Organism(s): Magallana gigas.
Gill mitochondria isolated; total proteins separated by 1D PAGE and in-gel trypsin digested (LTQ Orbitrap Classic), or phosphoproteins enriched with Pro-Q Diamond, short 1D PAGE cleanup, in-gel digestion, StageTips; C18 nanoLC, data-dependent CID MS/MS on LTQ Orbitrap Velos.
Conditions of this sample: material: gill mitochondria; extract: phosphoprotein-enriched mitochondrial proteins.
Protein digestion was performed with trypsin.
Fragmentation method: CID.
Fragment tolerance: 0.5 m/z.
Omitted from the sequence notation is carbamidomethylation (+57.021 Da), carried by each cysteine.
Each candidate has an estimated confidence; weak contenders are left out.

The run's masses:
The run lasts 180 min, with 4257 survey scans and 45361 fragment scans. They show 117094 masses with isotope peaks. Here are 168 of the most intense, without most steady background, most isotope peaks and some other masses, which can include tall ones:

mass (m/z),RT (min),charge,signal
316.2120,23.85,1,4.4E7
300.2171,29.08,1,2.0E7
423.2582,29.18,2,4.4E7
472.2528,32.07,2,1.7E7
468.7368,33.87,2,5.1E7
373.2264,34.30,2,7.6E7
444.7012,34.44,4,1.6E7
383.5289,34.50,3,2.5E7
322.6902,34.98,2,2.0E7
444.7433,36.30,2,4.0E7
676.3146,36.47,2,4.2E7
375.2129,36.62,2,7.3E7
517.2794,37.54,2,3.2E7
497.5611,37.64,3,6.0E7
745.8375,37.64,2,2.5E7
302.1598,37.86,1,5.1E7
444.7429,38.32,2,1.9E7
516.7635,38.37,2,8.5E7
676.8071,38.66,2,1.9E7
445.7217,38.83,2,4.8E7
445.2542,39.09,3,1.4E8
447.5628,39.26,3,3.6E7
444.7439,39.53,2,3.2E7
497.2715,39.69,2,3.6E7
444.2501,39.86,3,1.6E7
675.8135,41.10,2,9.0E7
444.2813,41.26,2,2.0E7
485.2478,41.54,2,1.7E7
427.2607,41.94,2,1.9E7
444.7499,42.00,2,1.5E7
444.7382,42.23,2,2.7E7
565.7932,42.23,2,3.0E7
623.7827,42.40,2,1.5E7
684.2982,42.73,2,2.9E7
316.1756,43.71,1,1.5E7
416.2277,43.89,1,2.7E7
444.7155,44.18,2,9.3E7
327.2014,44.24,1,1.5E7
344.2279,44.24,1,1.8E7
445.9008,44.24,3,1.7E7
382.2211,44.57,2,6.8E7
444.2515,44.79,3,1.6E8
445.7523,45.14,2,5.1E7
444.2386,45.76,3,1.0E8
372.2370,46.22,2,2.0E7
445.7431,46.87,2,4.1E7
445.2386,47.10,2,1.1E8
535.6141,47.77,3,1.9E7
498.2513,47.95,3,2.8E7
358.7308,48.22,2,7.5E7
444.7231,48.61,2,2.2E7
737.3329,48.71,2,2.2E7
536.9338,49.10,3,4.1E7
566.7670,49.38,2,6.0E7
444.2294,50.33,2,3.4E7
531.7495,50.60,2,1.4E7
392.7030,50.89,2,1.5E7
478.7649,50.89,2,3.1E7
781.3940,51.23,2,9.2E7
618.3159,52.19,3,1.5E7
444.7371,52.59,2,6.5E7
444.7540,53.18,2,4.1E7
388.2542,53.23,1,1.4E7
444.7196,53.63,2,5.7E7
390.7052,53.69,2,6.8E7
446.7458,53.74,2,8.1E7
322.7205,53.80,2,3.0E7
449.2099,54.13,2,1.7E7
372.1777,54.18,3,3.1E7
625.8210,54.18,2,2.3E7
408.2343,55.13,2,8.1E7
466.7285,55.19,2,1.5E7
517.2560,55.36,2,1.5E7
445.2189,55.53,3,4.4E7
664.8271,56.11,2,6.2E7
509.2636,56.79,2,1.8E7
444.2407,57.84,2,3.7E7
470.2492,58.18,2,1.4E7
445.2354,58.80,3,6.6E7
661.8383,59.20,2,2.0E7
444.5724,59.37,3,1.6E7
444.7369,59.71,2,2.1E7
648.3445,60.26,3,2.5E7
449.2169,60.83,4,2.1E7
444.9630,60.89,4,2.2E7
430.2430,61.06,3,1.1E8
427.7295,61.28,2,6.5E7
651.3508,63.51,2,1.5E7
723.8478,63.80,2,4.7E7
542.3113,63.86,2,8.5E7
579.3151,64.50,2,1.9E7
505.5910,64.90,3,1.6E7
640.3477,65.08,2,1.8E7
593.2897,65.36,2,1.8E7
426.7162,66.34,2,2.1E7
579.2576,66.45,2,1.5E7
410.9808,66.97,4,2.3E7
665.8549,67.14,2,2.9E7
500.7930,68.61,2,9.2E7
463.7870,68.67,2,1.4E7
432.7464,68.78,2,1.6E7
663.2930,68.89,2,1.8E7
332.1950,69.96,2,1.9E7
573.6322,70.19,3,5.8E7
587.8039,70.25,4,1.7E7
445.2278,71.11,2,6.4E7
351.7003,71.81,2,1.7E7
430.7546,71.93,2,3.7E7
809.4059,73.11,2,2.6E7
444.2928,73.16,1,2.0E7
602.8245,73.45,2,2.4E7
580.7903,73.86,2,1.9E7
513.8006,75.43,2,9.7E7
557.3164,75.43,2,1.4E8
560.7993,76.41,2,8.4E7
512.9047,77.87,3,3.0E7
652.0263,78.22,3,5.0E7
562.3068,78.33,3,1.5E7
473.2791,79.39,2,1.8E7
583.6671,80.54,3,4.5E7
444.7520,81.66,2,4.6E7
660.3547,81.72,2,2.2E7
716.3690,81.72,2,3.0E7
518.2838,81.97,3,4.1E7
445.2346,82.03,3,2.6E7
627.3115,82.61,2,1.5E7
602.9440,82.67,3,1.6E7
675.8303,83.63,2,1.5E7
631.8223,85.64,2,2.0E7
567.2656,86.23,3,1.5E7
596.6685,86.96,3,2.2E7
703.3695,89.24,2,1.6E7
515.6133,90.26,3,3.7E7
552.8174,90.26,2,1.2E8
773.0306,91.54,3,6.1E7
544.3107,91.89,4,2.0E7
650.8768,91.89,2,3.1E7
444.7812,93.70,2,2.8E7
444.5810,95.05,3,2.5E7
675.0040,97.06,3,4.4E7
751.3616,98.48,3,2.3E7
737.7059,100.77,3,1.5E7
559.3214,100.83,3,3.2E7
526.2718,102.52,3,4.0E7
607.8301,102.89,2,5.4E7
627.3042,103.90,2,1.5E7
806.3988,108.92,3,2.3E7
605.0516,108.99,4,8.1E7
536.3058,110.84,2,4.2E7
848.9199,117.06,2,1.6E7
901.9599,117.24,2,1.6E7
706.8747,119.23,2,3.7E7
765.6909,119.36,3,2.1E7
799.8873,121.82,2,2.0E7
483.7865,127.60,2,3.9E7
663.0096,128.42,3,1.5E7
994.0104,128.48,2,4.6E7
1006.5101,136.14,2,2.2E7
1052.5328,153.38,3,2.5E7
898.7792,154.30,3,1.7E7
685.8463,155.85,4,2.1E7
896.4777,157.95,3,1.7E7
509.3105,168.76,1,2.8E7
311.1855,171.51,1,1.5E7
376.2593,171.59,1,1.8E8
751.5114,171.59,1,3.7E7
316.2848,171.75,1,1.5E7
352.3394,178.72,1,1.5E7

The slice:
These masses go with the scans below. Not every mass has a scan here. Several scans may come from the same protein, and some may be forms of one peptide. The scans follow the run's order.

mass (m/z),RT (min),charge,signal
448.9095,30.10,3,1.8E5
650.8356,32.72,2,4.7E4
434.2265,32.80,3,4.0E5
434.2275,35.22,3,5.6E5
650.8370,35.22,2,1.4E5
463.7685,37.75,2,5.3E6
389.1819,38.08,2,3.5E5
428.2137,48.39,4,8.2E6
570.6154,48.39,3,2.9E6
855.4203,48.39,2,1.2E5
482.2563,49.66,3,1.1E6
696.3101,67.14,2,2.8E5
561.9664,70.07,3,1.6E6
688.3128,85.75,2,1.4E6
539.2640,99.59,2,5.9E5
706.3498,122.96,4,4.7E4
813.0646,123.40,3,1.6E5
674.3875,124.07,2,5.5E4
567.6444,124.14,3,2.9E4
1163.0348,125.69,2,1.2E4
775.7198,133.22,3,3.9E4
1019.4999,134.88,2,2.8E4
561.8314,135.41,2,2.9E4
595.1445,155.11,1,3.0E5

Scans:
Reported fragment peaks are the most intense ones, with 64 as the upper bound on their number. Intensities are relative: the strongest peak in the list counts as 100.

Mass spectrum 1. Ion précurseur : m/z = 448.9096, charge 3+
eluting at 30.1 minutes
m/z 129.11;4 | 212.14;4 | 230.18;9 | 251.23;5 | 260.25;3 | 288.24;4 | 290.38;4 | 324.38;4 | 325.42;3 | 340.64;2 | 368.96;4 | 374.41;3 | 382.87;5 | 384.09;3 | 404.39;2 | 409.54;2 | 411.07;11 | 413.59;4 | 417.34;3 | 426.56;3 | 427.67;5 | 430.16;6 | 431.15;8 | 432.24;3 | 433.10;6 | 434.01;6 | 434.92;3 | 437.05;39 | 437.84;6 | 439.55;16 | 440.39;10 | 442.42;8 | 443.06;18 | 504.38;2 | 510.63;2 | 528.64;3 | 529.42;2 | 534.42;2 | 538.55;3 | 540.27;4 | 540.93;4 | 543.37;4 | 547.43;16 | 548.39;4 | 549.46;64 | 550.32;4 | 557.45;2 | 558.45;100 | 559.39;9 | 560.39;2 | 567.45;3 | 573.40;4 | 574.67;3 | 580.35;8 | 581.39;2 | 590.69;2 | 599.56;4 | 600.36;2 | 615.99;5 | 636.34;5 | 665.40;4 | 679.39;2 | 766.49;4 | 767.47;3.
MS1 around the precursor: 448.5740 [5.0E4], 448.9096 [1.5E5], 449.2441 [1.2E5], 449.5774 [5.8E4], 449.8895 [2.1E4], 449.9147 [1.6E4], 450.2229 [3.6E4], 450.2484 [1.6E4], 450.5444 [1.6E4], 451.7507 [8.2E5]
Putative peptide: TKPDHTYEIIK, probability 99%
From: Malate dehydrogenase (CGI_10015642, K1PU26, Magallana gigas)
Assignments: b2 230.18 | y2 260.25 | b4 442.42 | p-H2O³⁺ 443.06 | y9-H2O²⁺ 549.46 | y9²⁺ 558.45 | y5 665.40 | y6 766.49 | y6 13C 767.47

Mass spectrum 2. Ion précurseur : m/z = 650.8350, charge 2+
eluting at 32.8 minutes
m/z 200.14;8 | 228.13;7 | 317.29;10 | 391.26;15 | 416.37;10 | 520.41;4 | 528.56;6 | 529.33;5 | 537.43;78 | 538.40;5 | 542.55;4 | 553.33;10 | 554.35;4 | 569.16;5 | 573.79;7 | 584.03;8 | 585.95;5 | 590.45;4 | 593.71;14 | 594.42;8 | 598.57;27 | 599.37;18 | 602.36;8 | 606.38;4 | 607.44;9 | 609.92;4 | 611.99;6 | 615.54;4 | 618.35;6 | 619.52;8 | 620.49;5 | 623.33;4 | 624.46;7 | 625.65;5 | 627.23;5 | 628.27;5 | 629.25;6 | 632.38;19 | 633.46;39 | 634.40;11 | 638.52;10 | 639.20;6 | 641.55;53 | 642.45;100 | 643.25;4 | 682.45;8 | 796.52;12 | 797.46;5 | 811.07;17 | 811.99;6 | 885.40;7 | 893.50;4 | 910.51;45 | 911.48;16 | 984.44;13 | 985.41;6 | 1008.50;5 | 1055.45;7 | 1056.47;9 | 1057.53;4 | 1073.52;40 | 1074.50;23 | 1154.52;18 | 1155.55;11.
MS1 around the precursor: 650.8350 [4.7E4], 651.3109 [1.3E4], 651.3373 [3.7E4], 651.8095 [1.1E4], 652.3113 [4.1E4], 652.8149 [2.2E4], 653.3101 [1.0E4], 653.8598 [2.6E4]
Putative peptide: NLYNNEHVAVK, probability 99%
From: non-specific serine/threonine protein kinase (A0A8W8HLG3, Magallana gigas)
Assignments: a2 200.14 | b2 228.13 | y3 317.29 | b3 391.26 | y4 416.37 | y9²⁺ 537.43 | y5 553.33 | y5 13C 554.35 | y10²⁺ 593.71 | b5-NH3 602.36 | p-H2O²⁺ 641.55 | y6 682.45 | y7 796.52 | y7 13C 797.46 | b7 885.40 | y8-NH3 893.50 | y8 910.51 | y8 13C 911.48 | b8 984.44 | b8 13C 985.41 | b9 1055.45 | y9-NH3 1056.47 | y9-NH3 13C 1057.53 | y9 1073.52 | y9 13C 1074.50 | b10 1154.52 | b10 13C 1155.55

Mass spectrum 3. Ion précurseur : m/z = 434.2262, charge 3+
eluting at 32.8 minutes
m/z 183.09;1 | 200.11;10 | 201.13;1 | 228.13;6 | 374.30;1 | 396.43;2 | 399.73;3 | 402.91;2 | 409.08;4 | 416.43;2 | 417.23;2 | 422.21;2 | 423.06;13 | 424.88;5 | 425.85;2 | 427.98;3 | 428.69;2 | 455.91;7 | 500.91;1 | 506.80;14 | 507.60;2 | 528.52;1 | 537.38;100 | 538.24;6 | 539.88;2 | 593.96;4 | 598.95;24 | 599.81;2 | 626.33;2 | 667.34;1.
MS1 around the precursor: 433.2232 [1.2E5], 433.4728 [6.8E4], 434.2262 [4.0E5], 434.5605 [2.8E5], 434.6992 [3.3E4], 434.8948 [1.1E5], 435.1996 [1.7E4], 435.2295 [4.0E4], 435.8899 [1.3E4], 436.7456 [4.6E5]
Putative peptide: NLYNNEHVAVK, probability 98%
From: non-specific serine/threonine protein kinase (A0A8W8HLG3, Magallana gigas)
Assignments: a2 200.11 | y10³⁺ 396.43 | y8²⁺ 455.91 | y9²⁺ 537.38 | y10²⁺ 593.96

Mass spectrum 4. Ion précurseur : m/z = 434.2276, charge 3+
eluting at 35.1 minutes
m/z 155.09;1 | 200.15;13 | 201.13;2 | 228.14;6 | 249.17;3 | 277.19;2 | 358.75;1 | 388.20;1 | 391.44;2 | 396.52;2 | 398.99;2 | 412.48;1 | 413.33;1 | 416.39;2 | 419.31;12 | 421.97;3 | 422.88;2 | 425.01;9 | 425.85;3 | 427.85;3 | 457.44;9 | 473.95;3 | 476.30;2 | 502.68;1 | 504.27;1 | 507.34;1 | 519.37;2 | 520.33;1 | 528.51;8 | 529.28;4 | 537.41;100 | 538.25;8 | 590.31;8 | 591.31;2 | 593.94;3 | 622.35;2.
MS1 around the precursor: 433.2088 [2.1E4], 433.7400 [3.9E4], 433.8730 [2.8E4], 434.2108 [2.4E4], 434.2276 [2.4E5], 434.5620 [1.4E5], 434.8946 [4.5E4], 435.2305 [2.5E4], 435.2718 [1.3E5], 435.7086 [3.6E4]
Same precursor as scan 3, but 2 min later. Recurring here: that scan's y9²⁺, y10²⁺ and y10³⁺.
Putative peptide: NLYNNEHVAVK, probability 95%
From: non-specific serine/threonine protein kinase (A0A8W8HLG3, Magallana gigas)
Assignments: a2 200.15 | y5²⁺ 277.19 | y10³⁺ 396.52 | y7²⁺ 398.99 | y9²⁺ 537.41 | y10²⁺ 593.94

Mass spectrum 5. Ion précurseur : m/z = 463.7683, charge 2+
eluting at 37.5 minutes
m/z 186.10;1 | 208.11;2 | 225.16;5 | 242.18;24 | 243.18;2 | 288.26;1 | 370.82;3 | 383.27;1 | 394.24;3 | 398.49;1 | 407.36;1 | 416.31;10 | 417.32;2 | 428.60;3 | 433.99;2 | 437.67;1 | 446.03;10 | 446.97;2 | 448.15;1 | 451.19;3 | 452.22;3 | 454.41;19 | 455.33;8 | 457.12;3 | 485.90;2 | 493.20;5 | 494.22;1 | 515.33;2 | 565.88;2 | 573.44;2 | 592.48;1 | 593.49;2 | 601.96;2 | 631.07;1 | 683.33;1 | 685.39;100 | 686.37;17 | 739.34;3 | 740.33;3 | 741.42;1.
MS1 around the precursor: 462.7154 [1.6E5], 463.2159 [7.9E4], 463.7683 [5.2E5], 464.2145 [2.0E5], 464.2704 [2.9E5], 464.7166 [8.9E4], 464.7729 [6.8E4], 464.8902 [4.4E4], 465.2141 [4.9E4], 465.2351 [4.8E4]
Putative peptide: IQPINVDK, probability 50%
From: glycine dehydrogenase (aminomethyl-transferring) (CGI_10021361, K1RG52, Magallana gigas), if the peptide is right
Assignments: b2-NH3 225.16 | b2 242.18 | p-H2O²⁺ 454.41 | y4-H2O 457.12 | y6 685.39 | y6 13C 686.37

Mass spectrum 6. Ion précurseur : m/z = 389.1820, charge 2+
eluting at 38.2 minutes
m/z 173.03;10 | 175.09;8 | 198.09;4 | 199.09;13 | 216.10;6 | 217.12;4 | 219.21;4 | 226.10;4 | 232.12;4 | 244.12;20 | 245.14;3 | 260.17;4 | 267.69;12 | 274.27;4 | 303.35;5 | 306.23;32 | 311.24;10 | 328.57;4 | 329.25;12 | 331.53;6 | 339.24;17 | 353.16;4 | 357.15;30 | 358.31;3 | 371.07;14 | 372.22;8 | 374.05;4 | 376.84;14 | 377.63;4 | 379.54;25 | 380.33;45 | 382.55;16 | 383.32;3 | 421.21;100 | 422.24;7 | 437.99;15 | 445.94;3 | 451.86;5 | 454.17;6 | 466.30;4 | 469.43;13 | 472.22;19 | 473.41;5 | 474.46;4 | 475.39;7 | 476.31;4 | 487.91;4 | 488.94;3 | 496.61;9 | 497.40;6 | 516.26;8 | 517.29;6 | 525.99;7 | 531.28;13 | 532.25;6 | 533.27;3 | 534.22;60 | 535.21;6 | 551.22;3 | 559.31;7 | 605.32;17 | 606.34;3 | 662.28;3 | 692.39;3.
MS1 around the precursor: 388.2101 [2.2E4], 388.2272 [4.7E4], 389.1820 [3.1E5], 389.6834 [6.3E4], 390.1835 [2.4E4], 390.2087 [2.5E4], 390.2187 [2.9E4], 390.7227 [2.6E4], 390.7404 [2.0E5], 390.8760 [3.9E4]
Putative peptide: N[+0.9840]GAIDMR, probability 99%
From: glycine dehydrogenase (aminomethyl-transferring) (CGI_10021361, K1RG52, Magallana gigas)
Assignments: b2 173.03 | y1 175.09 | a3 216.10 | b3-H2O 226.10 | b3 244.12 | y4²⁺ 267.69 | y2 306.23 | b4-H2O 339.24 | b4 357.15 | b4 13C 358.31 | p-H2O²⁺ 380.33 | y3 421.21 | y3 13C 422.24 | b5-H2O 454.17 | b5 472.22 | b5 13C 473.41 | y4-H2O 516.26 | y4 534.22 | y4 13C 535.21 | y5 605.32 | y5 13C 606.34 | y6 662.28

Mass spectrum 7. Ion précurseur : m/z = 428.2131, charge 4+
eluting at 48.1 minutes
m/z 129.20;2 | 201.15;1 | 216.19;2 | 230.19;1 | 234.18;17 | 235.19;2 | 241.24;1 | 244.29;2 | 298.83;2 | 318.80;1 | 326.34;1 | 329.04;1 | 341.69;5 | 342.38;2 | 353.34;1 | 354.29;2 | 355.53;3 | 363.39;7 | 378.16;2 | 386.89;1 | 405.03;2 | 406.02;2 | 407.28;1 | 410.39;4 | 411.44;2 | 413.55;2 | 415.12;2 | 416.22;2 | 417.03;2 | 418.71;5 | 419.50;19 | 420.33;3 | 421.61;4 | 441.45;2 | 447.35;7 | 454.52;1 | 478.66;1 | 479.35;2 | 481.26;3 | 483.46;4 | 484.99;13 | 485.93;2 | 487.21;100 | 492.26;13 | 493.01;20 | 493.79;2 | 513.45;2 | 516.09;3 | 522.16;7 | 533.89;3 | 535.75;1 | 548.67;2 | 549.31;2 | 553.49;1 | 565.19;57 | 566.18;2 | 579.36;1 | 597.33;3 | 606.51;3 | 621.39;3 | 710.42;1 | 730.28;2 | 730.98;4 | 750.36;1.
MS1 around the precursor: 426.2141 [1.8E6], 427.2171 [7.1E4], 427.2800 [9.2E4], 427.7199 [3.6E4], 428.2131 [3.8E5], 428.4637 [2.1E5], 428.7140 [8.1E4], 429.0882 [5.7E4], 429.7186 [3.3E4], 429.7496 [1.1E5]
Putative peptide: QEIKDIEEGRYDSK, probability 99%
From: glycine dehydrogenase (aminomethyl-transferring) (CGI_10021361, K1RG52, Magallana gigas)
Assignments: y2 234.18 | b4-H2O 481.26 | y12³⁺ or b8-NH3²⁺ 484.99 | y8²⁺ 492.26 | y10²⁺ 606.51

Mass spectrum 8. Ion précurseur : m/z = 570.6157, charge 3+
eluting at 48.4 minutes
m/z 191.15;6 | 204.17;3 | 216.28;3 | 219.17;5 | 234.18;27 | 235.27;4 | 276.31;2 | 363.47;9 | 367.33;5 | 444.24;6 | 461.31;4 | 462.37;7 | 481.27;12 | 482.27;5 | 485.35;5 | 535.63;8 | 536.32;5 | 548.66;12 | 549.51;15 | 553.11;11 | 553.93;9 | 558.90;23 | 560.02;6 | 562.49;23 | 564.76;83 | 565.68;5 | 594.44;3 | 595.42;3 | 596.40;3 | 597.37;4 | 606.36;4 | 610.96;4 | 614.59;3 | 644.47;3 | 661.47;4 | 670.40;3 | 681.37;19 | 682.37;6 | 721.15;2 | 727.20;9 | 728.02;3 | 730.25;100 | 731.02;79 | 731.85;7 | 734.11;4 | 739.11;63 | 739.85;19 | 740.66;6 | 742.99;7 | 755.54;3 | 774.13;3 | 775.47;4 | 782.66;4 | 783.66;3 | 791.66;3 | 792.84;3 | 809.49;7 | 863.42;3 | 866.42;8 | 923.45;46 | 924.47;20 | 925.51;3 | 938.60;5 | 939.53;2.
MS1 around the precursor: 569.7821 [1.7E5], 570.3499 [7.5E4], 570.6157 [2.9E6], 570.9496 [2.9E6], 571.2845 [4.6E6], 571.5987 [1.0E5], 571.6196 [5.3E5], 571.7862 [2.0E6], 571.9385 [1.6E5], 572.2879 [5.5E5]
Putative peptide: QEIKDIEEGRYDSK, probability 99%
From: glycine dehydrogenase (aminomethyl-transferring) (CGI_10021361, K1RG52, Magallana gigas)
Assignments: y2 234.18 | y6²⁺ 363.47 | b4-H2O 481.27 | y9²⁺ 548.66 | p-H2O³⁺ 564.76 | y10²⁺ 606.36 | y11²⁺ 670.40 | b11²⁺ 681.37 | y12²⁺ or b6 727.20 | b12-H2O²⁺ or b12-NH3²⁺ 730.25 | b12²⁺ 739.11

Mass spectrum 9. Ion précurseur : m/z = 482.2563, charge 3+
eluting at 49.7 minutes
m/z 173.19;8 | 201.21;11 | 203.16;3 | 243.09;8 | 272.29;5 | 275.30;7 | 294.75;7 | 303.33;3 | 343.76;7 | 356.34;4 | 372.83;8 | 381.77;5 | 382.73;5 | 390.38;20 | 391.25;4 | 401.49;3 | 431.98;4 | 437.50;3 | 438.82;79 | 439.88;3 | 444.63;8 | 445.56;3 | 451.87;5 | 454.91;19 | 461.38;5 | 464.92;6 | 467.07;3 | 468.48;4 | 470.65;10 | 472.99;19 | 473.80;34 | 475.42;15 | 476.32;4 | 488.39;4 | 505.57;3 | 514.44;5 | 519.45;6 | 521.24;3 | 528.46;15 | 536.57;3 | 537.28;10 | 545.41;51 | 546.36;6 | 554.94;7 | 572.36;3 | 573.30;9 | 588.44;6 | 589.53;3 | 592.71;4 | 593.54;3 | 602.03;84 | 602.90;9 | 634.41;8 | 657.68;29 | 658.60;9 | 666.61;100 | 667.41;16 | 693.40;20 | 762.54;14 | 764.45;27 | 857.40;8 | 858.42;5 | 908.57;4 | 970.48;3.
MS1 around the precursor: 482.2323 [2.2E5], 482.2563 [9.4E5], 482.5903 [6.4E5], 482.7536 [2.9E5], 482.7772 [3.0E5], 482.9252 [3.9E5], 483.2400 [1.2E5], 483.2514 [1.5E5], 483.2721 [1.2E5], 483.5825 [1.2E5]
Putative peptide: [+42.0106]-AEIDEKELAEKK, probability 99%
From: 40S ribosomal protein S15 (CGI_10021692, K1Q2Y1, Magallana gigas)
Assignments: b2 243.09 | y2 275.30 | y11-H2O³⁺ 438.82 | y4 475.42 | y4 13C 476.32 | b9²⁺ 521.24 | y9²⁺ 545.41 | y5 588.44 | y5 13C 589.53 | y10²⁺ 602.03 | y11²⁺ 666.61 | b7 857.40 | b7 13C 858.42 | b8 970.48

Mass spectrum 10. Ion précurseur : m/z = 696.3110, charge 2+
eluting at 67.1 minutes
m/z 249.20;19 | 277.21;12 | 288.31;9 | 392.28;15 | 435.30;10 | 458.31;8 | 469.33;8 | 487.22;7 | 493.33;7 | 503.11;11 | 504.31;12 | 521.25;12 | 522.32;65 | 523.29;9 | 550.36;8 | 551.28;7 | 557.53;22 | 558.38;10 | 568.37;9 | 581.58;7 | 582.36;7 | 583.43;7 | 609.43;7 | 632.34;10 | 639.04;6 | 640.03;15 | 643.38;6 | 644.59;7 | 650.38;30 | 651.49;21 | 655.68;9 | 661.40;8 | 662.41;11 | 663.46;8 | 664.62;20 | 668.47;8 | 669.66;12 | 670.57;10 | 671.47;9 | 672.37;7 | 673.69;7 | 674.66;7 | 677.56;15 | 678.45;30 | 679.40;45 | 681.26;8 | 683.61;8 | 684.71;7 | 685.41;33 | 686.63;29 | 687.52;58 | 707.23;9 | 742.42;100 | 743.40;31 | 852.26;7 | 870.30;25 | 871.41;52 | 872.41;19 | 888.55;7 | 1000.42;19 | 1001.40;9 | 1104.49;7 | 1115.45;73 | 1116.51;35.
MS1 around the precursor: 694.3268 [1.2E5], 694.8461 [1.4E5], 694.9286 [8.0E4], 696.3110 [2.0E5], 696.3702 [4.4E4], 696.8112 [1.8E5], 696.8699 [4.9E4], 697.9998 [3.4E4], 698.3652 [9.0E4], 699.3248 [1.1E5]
Putative peptide: LYDEEGYSM[+15.9949]LR, probability 99%
From: Translocon-associated protein subunit delta (CGI_10020307, K1QFG9, Magallana gigas)
Assignments: a2 249.20 | b2 277.21 | y2 288.31 | b3 392.28 | y3 435.30 | a4 493.33 | y4-H2O 504.31 | b4 521.25 | y4 522.32 | y4 13C 523.29 | b5-H2O 632.34 | y10²⁺ 640.03 | b5 650.38 | y5 685.41 | p-H2O²⁺ 687.52 | b6 707.23 | y6 742.42 | y6 13C 743.40 | b7-H2O 852.26 | b7 870.30 | y7 871.41 | y7 13C 872.41 | y8 1000.42 | y8 13C 1001.40 | b9 1104.49 | y9 1115.45 | y9 13C 1116.51

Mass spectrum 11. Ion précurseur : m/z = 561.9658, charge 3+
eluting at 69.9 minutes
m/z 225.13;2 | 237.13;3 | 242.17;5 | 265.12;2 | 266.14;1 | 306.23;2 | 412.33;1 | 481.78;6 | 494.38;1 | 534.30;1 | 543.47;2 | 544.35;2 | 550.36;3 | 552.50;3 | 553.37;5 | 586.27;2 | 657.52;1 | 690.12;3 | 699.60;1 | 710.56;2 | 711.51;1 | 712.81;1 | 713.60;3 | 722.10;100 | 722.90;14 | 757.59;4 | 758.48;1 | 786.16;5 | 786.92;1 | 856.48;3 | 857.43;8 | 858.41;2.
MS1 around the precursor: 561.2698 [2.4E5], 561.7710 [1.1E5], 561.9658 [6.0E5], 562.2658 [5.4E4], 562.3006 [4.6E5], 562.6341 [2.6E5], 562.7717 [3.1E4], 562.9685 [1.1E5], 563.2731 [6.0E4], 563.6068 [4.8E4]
Putative peptide: IQPINVDKNGAIDMR, probability 90%
From: glycine dehydrogenase (aminomethyl-transferring) (CGI_10021361, K1RG52, Magallana gigas)
Assignments: b2 242.17 | y2 306.23 | y13³⁺ 481.78 | b13²⁺ 690.12 | y13²⁺ 722.10 | y14²⁺ 786.16

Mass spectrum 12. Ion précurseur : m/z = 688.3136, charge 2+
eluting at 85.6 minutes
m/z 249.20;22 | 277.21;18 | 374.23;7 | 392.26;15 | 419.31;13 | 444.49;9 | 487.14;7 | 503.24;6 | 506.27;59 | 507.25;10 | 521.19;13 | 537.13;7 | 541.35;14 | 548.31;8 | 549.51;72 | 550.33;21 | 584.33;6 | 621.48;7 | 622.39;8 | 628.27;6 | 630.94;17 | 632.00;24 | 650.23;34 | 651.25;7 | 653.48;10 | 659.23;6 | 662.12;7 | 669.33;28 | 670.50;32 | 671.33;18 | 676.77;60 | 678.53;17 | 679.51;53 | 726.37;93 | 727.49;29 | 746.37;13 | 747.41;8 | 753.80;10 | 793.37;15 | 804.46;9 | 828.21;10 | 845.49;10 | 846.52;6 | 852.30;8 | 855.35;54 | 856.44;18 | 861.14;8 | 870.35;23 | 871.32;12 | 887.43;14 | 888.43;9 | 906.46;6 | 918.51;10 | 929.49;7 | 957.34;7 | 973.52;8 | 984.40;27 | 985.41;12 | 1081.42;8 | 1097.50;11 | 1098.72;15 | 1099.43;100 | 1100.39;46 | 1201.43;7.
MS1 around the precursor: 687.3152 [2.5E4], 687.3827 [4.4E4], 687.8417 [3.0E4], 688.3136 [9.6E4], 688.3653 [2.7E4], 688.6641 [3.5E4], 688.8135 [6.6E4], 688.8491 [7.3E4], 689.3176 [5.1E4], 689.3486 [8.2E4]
Against scan 10, this peptide measures about 15.99 Da lighter. Shared peaks include scan 10's b2, b3, b4, b5 and b7. Moved by the same mass: that scan's y3 to 419.31, y4 to 506.27, y5 to 669.33, y6 to 726.37, y7 to 855.35.
Putative peptide: LYDEEGYSMLR, probability 99%
From: Translocon-associated protein subunit delta (CGI_10020307, K1QFG9, Magallana gigas)
Assignments: a2 249.20 | b2 277.21 | b3-H2O 374.23 | b3 392.26 | y3 419.31 | b4-H2O 503.24 | y4 506.27 | y4 13C 507.25 | b4 521.19 | y9-H2O²⁺ 541.35 | y10²⁺ 632.00 | b5 650.23 | y5 669.33 | p-H2O²⁺ 679.51 | y6 726.37 | y6 13C 727.49 | b7-H2O 852.30 | y7 855.35 | y7 13C 856.44 | b7 870.35 | b7 13C 871.32 | b8 957.34 | y8 984.40 | y8 13C 985.41 | y9-H2O 1081.42 | y9 1099.43 | y9 13C 1100.39 | b10 1201.43

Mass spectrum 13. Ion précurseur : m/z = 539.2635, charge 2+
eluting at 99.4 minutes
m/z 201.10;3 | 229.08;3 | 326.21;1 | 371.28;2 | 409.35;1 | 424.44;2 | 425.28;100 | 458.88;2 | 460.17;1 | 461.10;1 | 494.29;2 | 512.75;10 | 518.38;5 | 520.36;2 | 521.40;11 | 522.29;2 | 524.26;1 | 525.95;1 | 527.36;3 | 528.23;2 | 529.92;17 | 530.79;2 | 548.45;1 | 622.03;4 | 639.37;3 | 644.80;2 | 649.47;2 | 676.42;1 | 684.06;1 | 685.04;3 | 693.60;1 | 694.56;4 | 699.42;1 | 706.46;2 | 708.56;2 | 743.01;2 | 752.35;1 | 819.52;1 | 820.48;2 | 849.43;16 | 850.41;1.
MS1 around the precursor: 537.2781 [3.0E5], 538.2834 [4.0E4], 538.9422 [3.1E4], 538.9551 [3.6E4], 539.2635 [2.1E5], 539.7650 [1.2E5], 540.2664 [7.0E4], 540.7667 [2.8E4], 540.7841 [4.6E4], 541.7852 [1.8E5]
Putative peptide: DLPIDDFSR, probability 99%
From: Malate dehydrogenase (CGI_10015642, K1PU26, Magallana gigas)
Assignments: a2 201.10 | b2 229.08 | y7²⁺ 425.28 | p-H2O²⁺ 529.92 | y5 639.37 | y7 849.43 | y7 13C 850.41

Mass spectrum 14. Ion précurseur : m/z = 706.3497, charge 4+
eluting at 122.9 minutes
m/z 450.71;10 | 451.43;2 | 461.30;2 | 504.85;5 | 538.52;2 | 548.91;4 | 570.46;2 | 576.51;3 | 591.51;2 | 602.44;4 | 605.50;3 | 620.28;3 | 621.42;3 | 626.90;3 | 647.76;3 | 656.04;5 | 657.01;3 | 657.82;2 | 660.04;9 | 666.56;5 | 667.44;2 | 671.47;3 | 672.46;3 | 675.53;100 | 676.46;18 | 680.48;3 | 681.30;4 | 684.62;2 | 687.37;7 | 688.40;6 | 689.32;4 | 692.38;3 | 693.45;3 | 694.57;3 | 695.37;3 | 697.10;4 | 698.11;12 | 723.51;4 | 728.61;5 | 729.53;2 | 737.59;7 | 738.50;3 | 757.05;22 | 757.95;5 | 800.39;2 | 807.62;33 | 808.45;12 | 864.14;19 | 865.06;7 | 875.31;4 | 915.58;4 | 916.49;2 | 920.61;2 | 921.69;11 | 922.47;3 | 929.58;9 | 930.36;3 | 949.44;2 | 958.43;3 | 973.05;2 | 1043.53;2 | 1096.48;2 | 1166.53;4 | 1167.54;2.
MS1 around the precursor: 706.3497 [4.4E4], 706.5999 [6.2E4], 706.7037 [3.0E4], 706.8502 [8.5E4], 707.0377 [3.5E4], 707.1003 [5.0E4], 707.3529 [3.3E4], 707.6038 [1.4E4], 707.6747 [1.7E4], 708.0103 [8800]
Putative peptide: YKDTLACLMITYPSTN[+0.9840]GVFDKEVR, probability 80%
From: glycine dehydrogenase (aminomethyl-transferring) (CGI_10021361, K1RG52, Magallana gigas), if the peptide is right
Assignments: y12³⁺ 450.71 | y12²⁺ 675.53 | b6 692.38 | y13²⁺ 757.05 | y14²⁺ 807.62 | y15²⁺ 864.14 | y16²⁺ 929.58 | y8 949.44 | b9 1096.48

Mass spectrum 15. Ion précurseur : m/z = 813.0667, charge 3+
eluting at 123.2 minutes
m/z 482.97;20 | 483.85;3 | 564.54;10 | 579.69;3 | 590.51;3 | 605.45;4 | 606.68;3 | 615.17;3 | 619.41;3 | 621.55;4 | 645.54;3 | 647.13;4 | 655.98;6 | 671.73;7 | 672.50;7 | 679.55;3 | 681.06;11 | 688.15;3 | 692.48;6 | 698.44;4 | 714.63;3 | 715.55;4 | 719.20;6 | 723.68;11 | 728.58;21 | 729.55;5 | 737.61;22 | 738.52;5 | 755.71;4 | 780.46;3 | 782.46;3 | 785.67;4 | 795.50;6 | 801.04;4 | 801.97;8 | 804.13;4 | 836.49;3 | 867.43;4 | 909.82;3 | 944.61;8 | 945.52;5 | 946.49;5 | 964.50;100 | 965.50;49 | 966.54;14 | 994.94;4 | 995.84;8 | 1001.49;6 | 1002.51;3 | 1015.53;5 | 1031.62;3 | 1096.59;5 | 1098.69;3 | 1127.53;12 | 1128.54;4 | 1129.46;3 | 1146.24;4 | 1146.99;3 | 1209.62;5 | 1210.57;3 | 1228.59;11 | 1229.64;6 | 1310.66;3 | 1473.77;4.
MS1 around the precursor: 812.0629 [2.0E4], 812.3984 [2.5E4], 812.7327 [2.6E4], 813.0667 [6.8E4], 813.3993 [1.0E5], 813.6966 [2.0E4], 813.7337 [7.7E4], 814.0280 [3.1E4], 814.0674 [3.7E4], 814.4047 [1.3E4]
Putative peptide: YKDTLACLMITYPSTNGVFDK, probability 99%
From: glycine dehydrogenase (aminomethyl-transferring) (CGI_10021361, K1RG52, Magallana gigas)
Assignments: y9²⁺ 482.97 | y10²⁺ 564.54 | b10²⁺ 605.45 | b11²⁺ 655.98 | b6 692.48 | b12-H2O²⁺ or y13-NH3²⁺ 728.58 | b12²⁺ 737.61 | y7 780.46 | y8 867.43 | y9 964.50 | b9 1096.59 | y10 1127.53 | b20²⁺ 1146.24 | b10 1209.62 | y11 1228.59 | y11 13C 1229.64 | b11 1310.66 | b12 1473.77

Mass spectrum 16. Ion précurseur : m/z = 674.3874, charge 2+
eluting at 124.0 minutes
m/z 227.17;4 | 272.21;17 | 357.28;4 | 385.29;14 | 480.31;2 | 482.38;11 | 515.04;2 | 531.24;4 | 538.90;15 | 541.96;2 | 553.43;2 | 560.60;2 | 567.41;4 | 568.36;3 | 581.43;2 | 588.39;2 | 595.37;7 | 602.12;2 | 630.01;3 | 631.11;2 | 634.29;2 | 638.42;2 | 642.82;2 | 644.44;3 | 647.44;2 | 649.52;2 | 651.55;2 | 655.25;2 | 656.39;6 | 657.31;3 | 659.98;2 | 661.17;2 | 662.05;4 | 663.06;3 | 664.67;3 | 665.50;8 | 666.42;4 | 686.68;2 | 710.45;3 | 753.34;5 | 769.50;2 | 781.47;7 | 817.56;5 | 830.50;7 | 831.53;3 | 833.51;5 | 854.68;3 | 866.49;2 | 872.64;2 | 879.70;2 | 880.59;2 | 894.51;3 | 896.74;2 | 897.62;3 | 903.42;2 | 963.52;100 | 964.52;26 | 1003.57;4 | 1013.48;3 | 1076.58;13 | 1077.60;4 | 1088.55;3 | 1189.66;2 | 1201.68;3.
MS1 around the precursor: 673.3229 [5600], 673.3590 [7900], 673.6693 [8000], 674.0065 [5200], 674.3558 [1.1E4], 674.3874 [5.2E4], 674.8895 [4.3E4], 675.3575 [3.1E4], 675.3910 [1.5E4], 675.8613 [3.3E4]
Putative peptide: SAILPISWGYIK, probability 99%
From: glycine dehydrogenase (aminomethyl-transferring) (CGI_10021361, K1RG52, Magallana gigas)
Assignments: b3 272.21 | a4 357.28 | b4 385.29 | y4 480.31 | b5 482.38 | y9²⁺ 538.90 | a6 567.41 | b6 595.37 | y5 666.42 | y6 753.34 | y7 866.49 | a9 897.62 | y8 963.52 | y8 13C 964.52 | y9 1076.58 | y9 13C 1077.60 | b10 1088.55 | b11 1201.68

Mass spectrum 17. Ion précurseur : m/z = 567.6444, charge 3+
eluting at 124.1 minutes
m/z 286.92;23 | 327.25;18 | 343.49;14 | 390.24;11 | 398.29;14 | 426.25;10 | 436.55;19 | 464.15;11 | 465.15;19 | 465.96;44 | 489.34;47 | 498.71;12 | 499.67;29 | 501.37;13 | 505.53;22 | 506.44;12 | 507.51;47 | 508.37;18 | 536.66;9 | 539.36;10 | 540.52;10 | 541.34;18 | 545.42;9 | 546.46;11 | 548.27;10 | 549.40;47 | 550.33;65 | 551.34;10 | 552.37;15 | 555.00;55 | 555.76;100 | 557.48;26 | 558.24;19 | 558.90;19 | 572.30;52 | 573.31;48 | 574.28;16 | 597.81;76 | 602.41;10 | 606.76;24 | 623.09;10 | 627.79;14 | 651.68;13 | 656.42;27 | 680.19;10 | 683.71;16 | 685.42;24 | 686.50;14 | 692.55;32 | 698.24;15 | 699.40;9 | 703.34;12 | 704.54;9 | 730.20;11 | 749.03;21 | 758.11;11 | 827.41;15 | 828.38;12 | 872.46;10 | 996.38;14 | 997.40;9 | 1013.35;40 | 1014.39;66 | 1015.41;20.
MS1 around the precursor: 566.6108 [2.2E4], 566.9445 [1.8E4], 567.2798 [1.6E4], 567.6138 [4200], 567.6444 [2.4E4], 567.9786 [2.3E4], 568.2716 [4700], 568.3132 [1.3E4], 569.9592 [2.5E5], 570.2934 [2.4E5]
Putative peptide: ADLEQSVIAATLVNTR, probability 90%
From: CABIT domain-containing protein (CGI_10020458, K1R2E4, Magallana gigas)
Assignments: y3 390.24 | b9²⁺ 464.15 | y4 489.34 | b10²⁺ 499.67 | b11²⁺ 550.33 | b12-H2O²⁺ 597.81 | y5 602.41 | b12²⁺ 606.76 | b13²⁺ 656.42 | y6-H2O 685.42 | y6-H2O 13C 686.50 | y6 703.34 | y14²⁺ 758.11

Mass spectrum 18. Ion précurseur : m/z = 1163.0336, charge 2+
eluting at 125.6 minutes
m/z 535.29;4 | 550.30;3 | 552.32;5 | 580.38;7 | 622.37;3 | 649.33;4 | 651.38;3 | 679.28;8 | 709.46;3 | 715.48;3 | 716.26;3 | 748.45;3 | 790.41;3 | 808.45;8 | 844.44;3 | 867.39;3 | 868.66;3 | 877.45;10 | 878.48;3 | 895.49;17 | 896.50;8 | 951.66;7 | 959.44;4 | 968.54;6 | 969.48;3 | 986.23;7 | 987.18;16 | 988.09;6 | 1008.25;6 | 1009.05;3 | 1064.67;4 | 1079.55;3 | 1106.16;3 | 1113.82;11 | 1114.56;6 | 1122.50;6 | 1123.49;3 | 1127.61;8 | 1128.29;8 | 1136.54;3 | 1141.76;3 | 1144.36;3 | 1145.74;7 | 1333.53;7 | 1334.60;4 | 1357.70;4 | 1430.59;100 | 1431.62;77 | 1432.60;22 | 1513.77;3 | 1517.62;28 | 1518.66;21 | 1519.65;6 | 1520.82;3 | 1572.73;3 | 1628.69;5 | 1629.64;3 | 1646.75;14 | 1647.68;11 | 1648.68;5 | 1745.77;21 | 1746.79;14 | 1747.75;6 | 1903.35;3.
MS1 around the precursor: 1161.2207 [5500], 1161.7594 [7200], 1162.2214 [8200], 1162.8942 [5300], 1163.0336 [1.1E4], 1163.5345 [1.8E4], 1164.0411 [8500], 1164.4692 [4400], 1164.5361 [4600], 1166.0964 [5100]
Putative peptide: YFIGVVESPPNYDEYEEFK, probability 99%
From: Guanylate cyclase (A0A8W8I528, Magallana gigas)
Assignments: y4-NH3 535.29 | b5 580.38 | a6 651.38 | b6 679.28 | y5 715.48 | b7-H2O 790.41 | b7 808.45 | y6 844.44 | a8 867.39 | b8-H2O 877.45 | b8 895.49 | b8 13C 896.50 | y7 959.44 | y8 1122.50 | y8 13C 1123.49 | y10 1333.53 | y10 13C 1334.60 | y11 1430.59 | y11 13C 1431.62 | y12 1517.62 | y12 13C 1518.66 | y13-H2O 1628.69 | y13 1646.75 | y13 13C 1647.68 | y14 1745.77 | y14 13C 1746.79

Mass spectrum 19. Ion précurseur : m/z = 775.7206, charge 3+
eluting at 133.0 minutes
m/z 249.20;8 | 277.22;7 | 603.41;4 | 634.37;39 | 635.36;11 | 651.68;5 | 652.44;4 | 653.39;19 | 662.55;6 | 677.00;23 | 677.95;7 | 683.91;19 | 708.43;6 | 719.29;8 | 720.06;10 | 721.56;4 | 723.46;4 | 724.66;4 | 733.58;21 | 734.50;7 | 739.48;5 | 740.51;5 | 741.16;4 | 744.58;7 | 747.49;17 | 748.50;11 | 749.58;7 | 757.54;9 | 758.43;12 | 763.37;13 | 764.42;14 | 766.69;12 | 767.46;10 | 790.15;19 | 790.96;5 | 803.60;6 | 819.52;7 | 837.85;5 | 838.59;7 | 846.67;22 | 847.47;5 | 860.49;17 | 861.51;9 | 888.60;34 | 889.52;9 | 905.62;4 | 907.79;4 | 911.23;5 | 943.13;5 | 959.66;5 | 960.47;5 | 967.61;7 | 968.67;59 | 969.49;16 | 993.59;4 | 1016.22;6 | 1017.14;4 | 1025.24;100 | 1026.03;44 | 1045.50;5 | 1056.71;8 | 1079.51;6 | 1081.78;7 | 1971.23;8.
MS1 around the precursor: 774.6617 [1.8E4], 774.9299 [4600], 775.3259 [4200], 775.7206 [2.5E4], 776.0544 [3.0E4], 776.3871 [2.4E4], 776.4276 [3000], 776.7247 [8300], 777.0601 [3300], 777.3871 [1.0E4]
Putative peptide: YLLCTDDADREILLPFDQK, probability 99%
From: CABIT domain-containing protein (CGI_10020458, K1R2E4, Magallana gigas)
Assignments: a2 249.20 | b2 277.22 | b10-H2O²⁺ 603.41 | y5 634.37 | y5 13C 635.36 | b11²⁺ 677.00 | y17³⁺ 683.91 | y18³⁺ 721.56 | b12²⁺ 733.58 | y6 747.49 | b6 766.69 | b13²⁺ 790.15 | b14²⁺ 846.67 | y7 860.49 | y7 13C 861.51 | y15²⁺ 888.60 | y16²⁺ or b16²⁺ 968.67 | y17-H2O²⁺ 1016.22 | y17²⁺ 1025.24

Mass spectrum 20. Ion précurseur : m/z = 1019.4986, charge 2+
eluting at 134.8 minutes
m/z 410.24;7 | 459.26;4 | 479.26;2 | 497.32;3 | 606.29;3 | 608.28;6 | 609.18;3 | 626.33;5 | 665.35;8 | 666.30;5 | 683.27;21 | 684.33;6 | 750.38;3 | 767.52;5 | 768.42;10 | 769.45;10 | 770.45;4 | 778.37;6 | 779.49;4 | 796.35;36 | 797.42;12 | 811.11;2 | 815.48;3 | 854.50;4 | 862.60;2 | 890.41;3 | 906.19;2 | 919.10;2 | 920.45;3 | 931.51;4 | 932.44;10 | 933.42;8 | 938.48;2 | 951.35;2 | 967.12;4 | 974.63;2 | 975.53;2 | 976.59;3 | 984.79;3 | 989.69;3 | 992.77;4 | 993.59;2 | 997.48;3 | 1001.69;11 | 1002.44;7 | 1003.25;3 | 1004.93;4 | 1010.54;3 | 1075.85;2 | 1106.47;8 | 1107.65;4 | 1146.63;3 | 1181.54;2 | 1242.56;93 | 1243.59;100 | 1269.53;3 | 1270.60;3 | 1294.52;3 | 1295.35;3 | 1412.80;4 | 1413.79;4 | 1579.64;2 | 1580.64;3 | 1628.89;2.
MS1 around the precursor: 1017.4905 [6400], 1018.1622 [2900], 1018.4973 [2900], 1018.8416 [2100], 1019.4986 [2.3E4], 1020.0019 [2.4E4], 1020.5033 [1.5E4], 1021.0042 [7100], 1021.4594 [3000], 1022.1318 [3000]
Putative peptide: [-17.0265]-QLGQSEGIPNVYYFGPSAK, probability 98%
From: non-specific serine/threonine protein kinase (A0A8W8HLG3, Magallana gigas)
Assignments: b4 410.24 | y5 459.26 | b5-H2O 479.26 | b5 497.32 | y6 606.29 | b6-H2O 608.28 | b6 626.33 | b7-H2O 665.35 | b7 683.27 | b7 13C 684.33 | a8 768.42 | y7 769.45 | y7 13C 770.45 | b8-H2O 778.37 | b8 796.35 | b8 13C 797.42 | y8 932.44 | y8 13C 933.42 | p-H2O²⁺ 1010.54 | b11 1106.47 | b11 13C 1107.65 | y11 1242.56 | b12 1269.53 | y13 1412.80 | y13 13C 1413.79 | b14 1579.64 | y15 1628.89

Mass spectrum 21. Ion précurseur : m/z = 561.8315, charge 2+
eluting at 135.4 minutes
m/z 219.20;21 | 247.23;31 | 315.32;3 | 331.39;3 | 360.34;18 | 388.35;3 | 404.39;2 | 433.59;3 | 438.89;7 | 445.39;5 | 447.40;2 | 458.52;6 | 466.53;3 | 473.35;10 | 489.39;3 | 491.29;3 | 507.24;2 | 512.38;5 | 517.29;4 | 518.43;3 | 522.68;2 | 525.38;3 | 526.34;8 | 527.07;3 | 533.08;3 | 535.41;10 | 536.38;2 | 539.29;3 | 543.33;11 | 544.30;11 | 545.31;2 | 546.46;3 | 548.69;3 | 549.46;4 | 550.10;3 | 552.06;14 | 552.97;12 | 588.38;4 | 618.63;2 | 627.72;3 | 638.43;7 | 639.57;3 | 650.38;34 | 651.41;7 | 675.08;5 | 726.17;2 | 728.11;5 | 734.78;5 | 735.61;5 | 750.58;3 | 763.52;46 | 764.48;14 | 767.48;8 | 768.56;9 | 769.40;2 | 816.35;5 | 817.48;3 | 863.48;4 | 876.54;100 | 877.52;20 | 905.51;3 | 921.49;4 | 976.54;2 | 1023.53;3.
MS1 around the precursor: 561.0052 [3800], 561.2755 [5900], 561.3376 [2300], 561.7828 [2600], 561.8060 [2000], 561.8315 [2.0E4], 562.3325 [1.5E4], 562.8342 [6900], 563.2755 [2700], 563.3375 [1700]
Putative peptide: VFLIDFGLAK, probability 99%
From: a variant or close relative of non-specific serine/threonine protein kinase (A0A8W8HLG3, Magallana gigas)
Assignments: a2 219.20 | b2 247.23 | y3 331.39 | b3 360.34 | y4 388.35 | a4 445.39 | b4 473.35 | y9²⁺ 512.38 | y5 535.41 | y5 13C 536.38 | b5 588.38 | y6 650.38 | y6 13C 651.41 | y7 763.52 | y7 13C 764.48 | y8 876.54 | y8 13C 877.52 | b8 905.51 | b9 976.54

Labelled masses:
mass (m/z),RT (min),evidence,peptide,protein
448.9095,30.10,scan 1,TKPDHTYEIIK,Malate dehydrogenase (K1PU26)
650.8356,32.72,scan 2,NLYNNEHVAVK,non-specific serine/threonine protein kinase (A0A8W8HLG3)
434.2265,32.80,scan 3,NLYNNEHVAVK,non-specific serine/threonine protein kinase (A0A8W8HLG3)
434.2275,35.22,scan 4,NLYNNEHVAVK,non-specific serine/threonine protein kinase (A0A8W8HLG3)
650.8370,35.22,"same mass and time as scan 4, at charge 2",NLYNNEHVAVK,non-specific serine/threonine protein kinase (A0A8W8HLG3)
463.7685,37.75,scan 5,IQPINVDK (uncertain),"glycine dehydrogenase (aminomethyl-transferring) (K1RG52), if the peptide is right"
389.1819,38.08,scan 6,N[+0.9840]GAIDMR,glycine dehydrogenase (aminomethyl-transferring) (K1RG52)
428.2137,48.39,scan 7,QEIKDIEEGRYDSK,glycine dehydrogenase (aminomethyl-transferring) (K1RG52)
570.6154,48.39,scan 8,QEIKDIEEGRYDSK,glycine dehydrogenase (aminomethyl-transferring) (K1RG52)
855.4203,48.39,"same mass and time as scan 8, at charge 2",QEIKDIEEGRYDSK,glycine dehydrogenase (aminomethyl-transferring) (K1RG52)
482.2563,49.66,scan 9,[+42.0106]-AEIDEKELAEKK,40S ribosomal protein S15 (K1Q2Y1)
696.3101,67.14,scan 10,LYDEEGYSM[+15.9949]LR,Translocon-associated protein subunit delta (K1QFG9)
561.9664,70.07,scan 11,IQPINVDKNGAIDMR,glycine dehydrogenase (aminomethyl-transferring) (K1RG52)
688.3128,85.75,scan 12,LYDEEGYSMLR,Translocon-associated protein subunit delta (K1QFG9)
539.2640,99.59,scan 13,DLPIDDFSR,Malate dehydrogenase (K1PU26)
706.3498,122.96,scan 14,YKDTLACLMITYPSTN[+0.9840]GVFDKEVR (uncertain),"glycine dehydrogenase (aminomethyl-transferring) (K1RG52), if the peptide is right"
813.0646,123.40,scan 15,YKDTLACLMITYPSTNGVFDK,glycine dehydrogenase (aminomethyl-transferring) (K1RG52)
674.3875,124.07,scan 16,SAILPISWGYIK,glycine dehydrogenase (aminomethyl-transferring) (K1RG52)
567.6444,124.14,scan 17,ADLEQSVIAATLVNTR,CABIT domain-containing protein (K1R2E4)
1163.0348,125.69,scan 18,YFIGVVESPPNYDEYEEFK,Guanylate cyclase (A0A8W8I528)
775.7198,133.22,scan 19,YLLCTDDADREILLPFDQK,CABIT domain-containing protein (K1R2E4)
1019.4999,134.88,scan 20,[-17.0265]-QLGQSEGIPNVYYFGPSAK,non-specific serine/threonine protein kinase (A0A8W8HLG3)
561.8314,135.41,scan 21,VFLIDFGLAK,a variant or close relative of non-specific serine/threonine protein kinase (A0A8W8HLG3)
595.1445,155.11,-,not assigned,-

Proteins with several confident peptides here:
- Scans 1 and 13: 2 peptides of Malate dehydrogenase (CGI_10015642, K1PU26, Magallana gigas). These scans cover residues 289-308 of its 331 residues.
- Scans 2, 3, 4, 20 and 21: 3 peptides of non-specific serine/threonine protein kinase (A0A8W8HLG3, Magallana gigas) or of its close relatives.
- Scans 6, 7, 8, 11, 15 and 16: 5 peptides of glycine dehydrogenase (aminomethyl-transferring) (CGI_10021361, K1RG52, Magallana gigas). These scans cover residues 682-696, 705-725, 827-838 and 1142-1155 of its 1243 residues. Scans 5 and 14 may belong here too.
- Scans 17 and 19: 2 peptides of CABIT domain-containing protein (CGI_10020458, K1R2E4, Magallana gigas). These scans cover residues 192-210 and 266-281 of its 940 residues.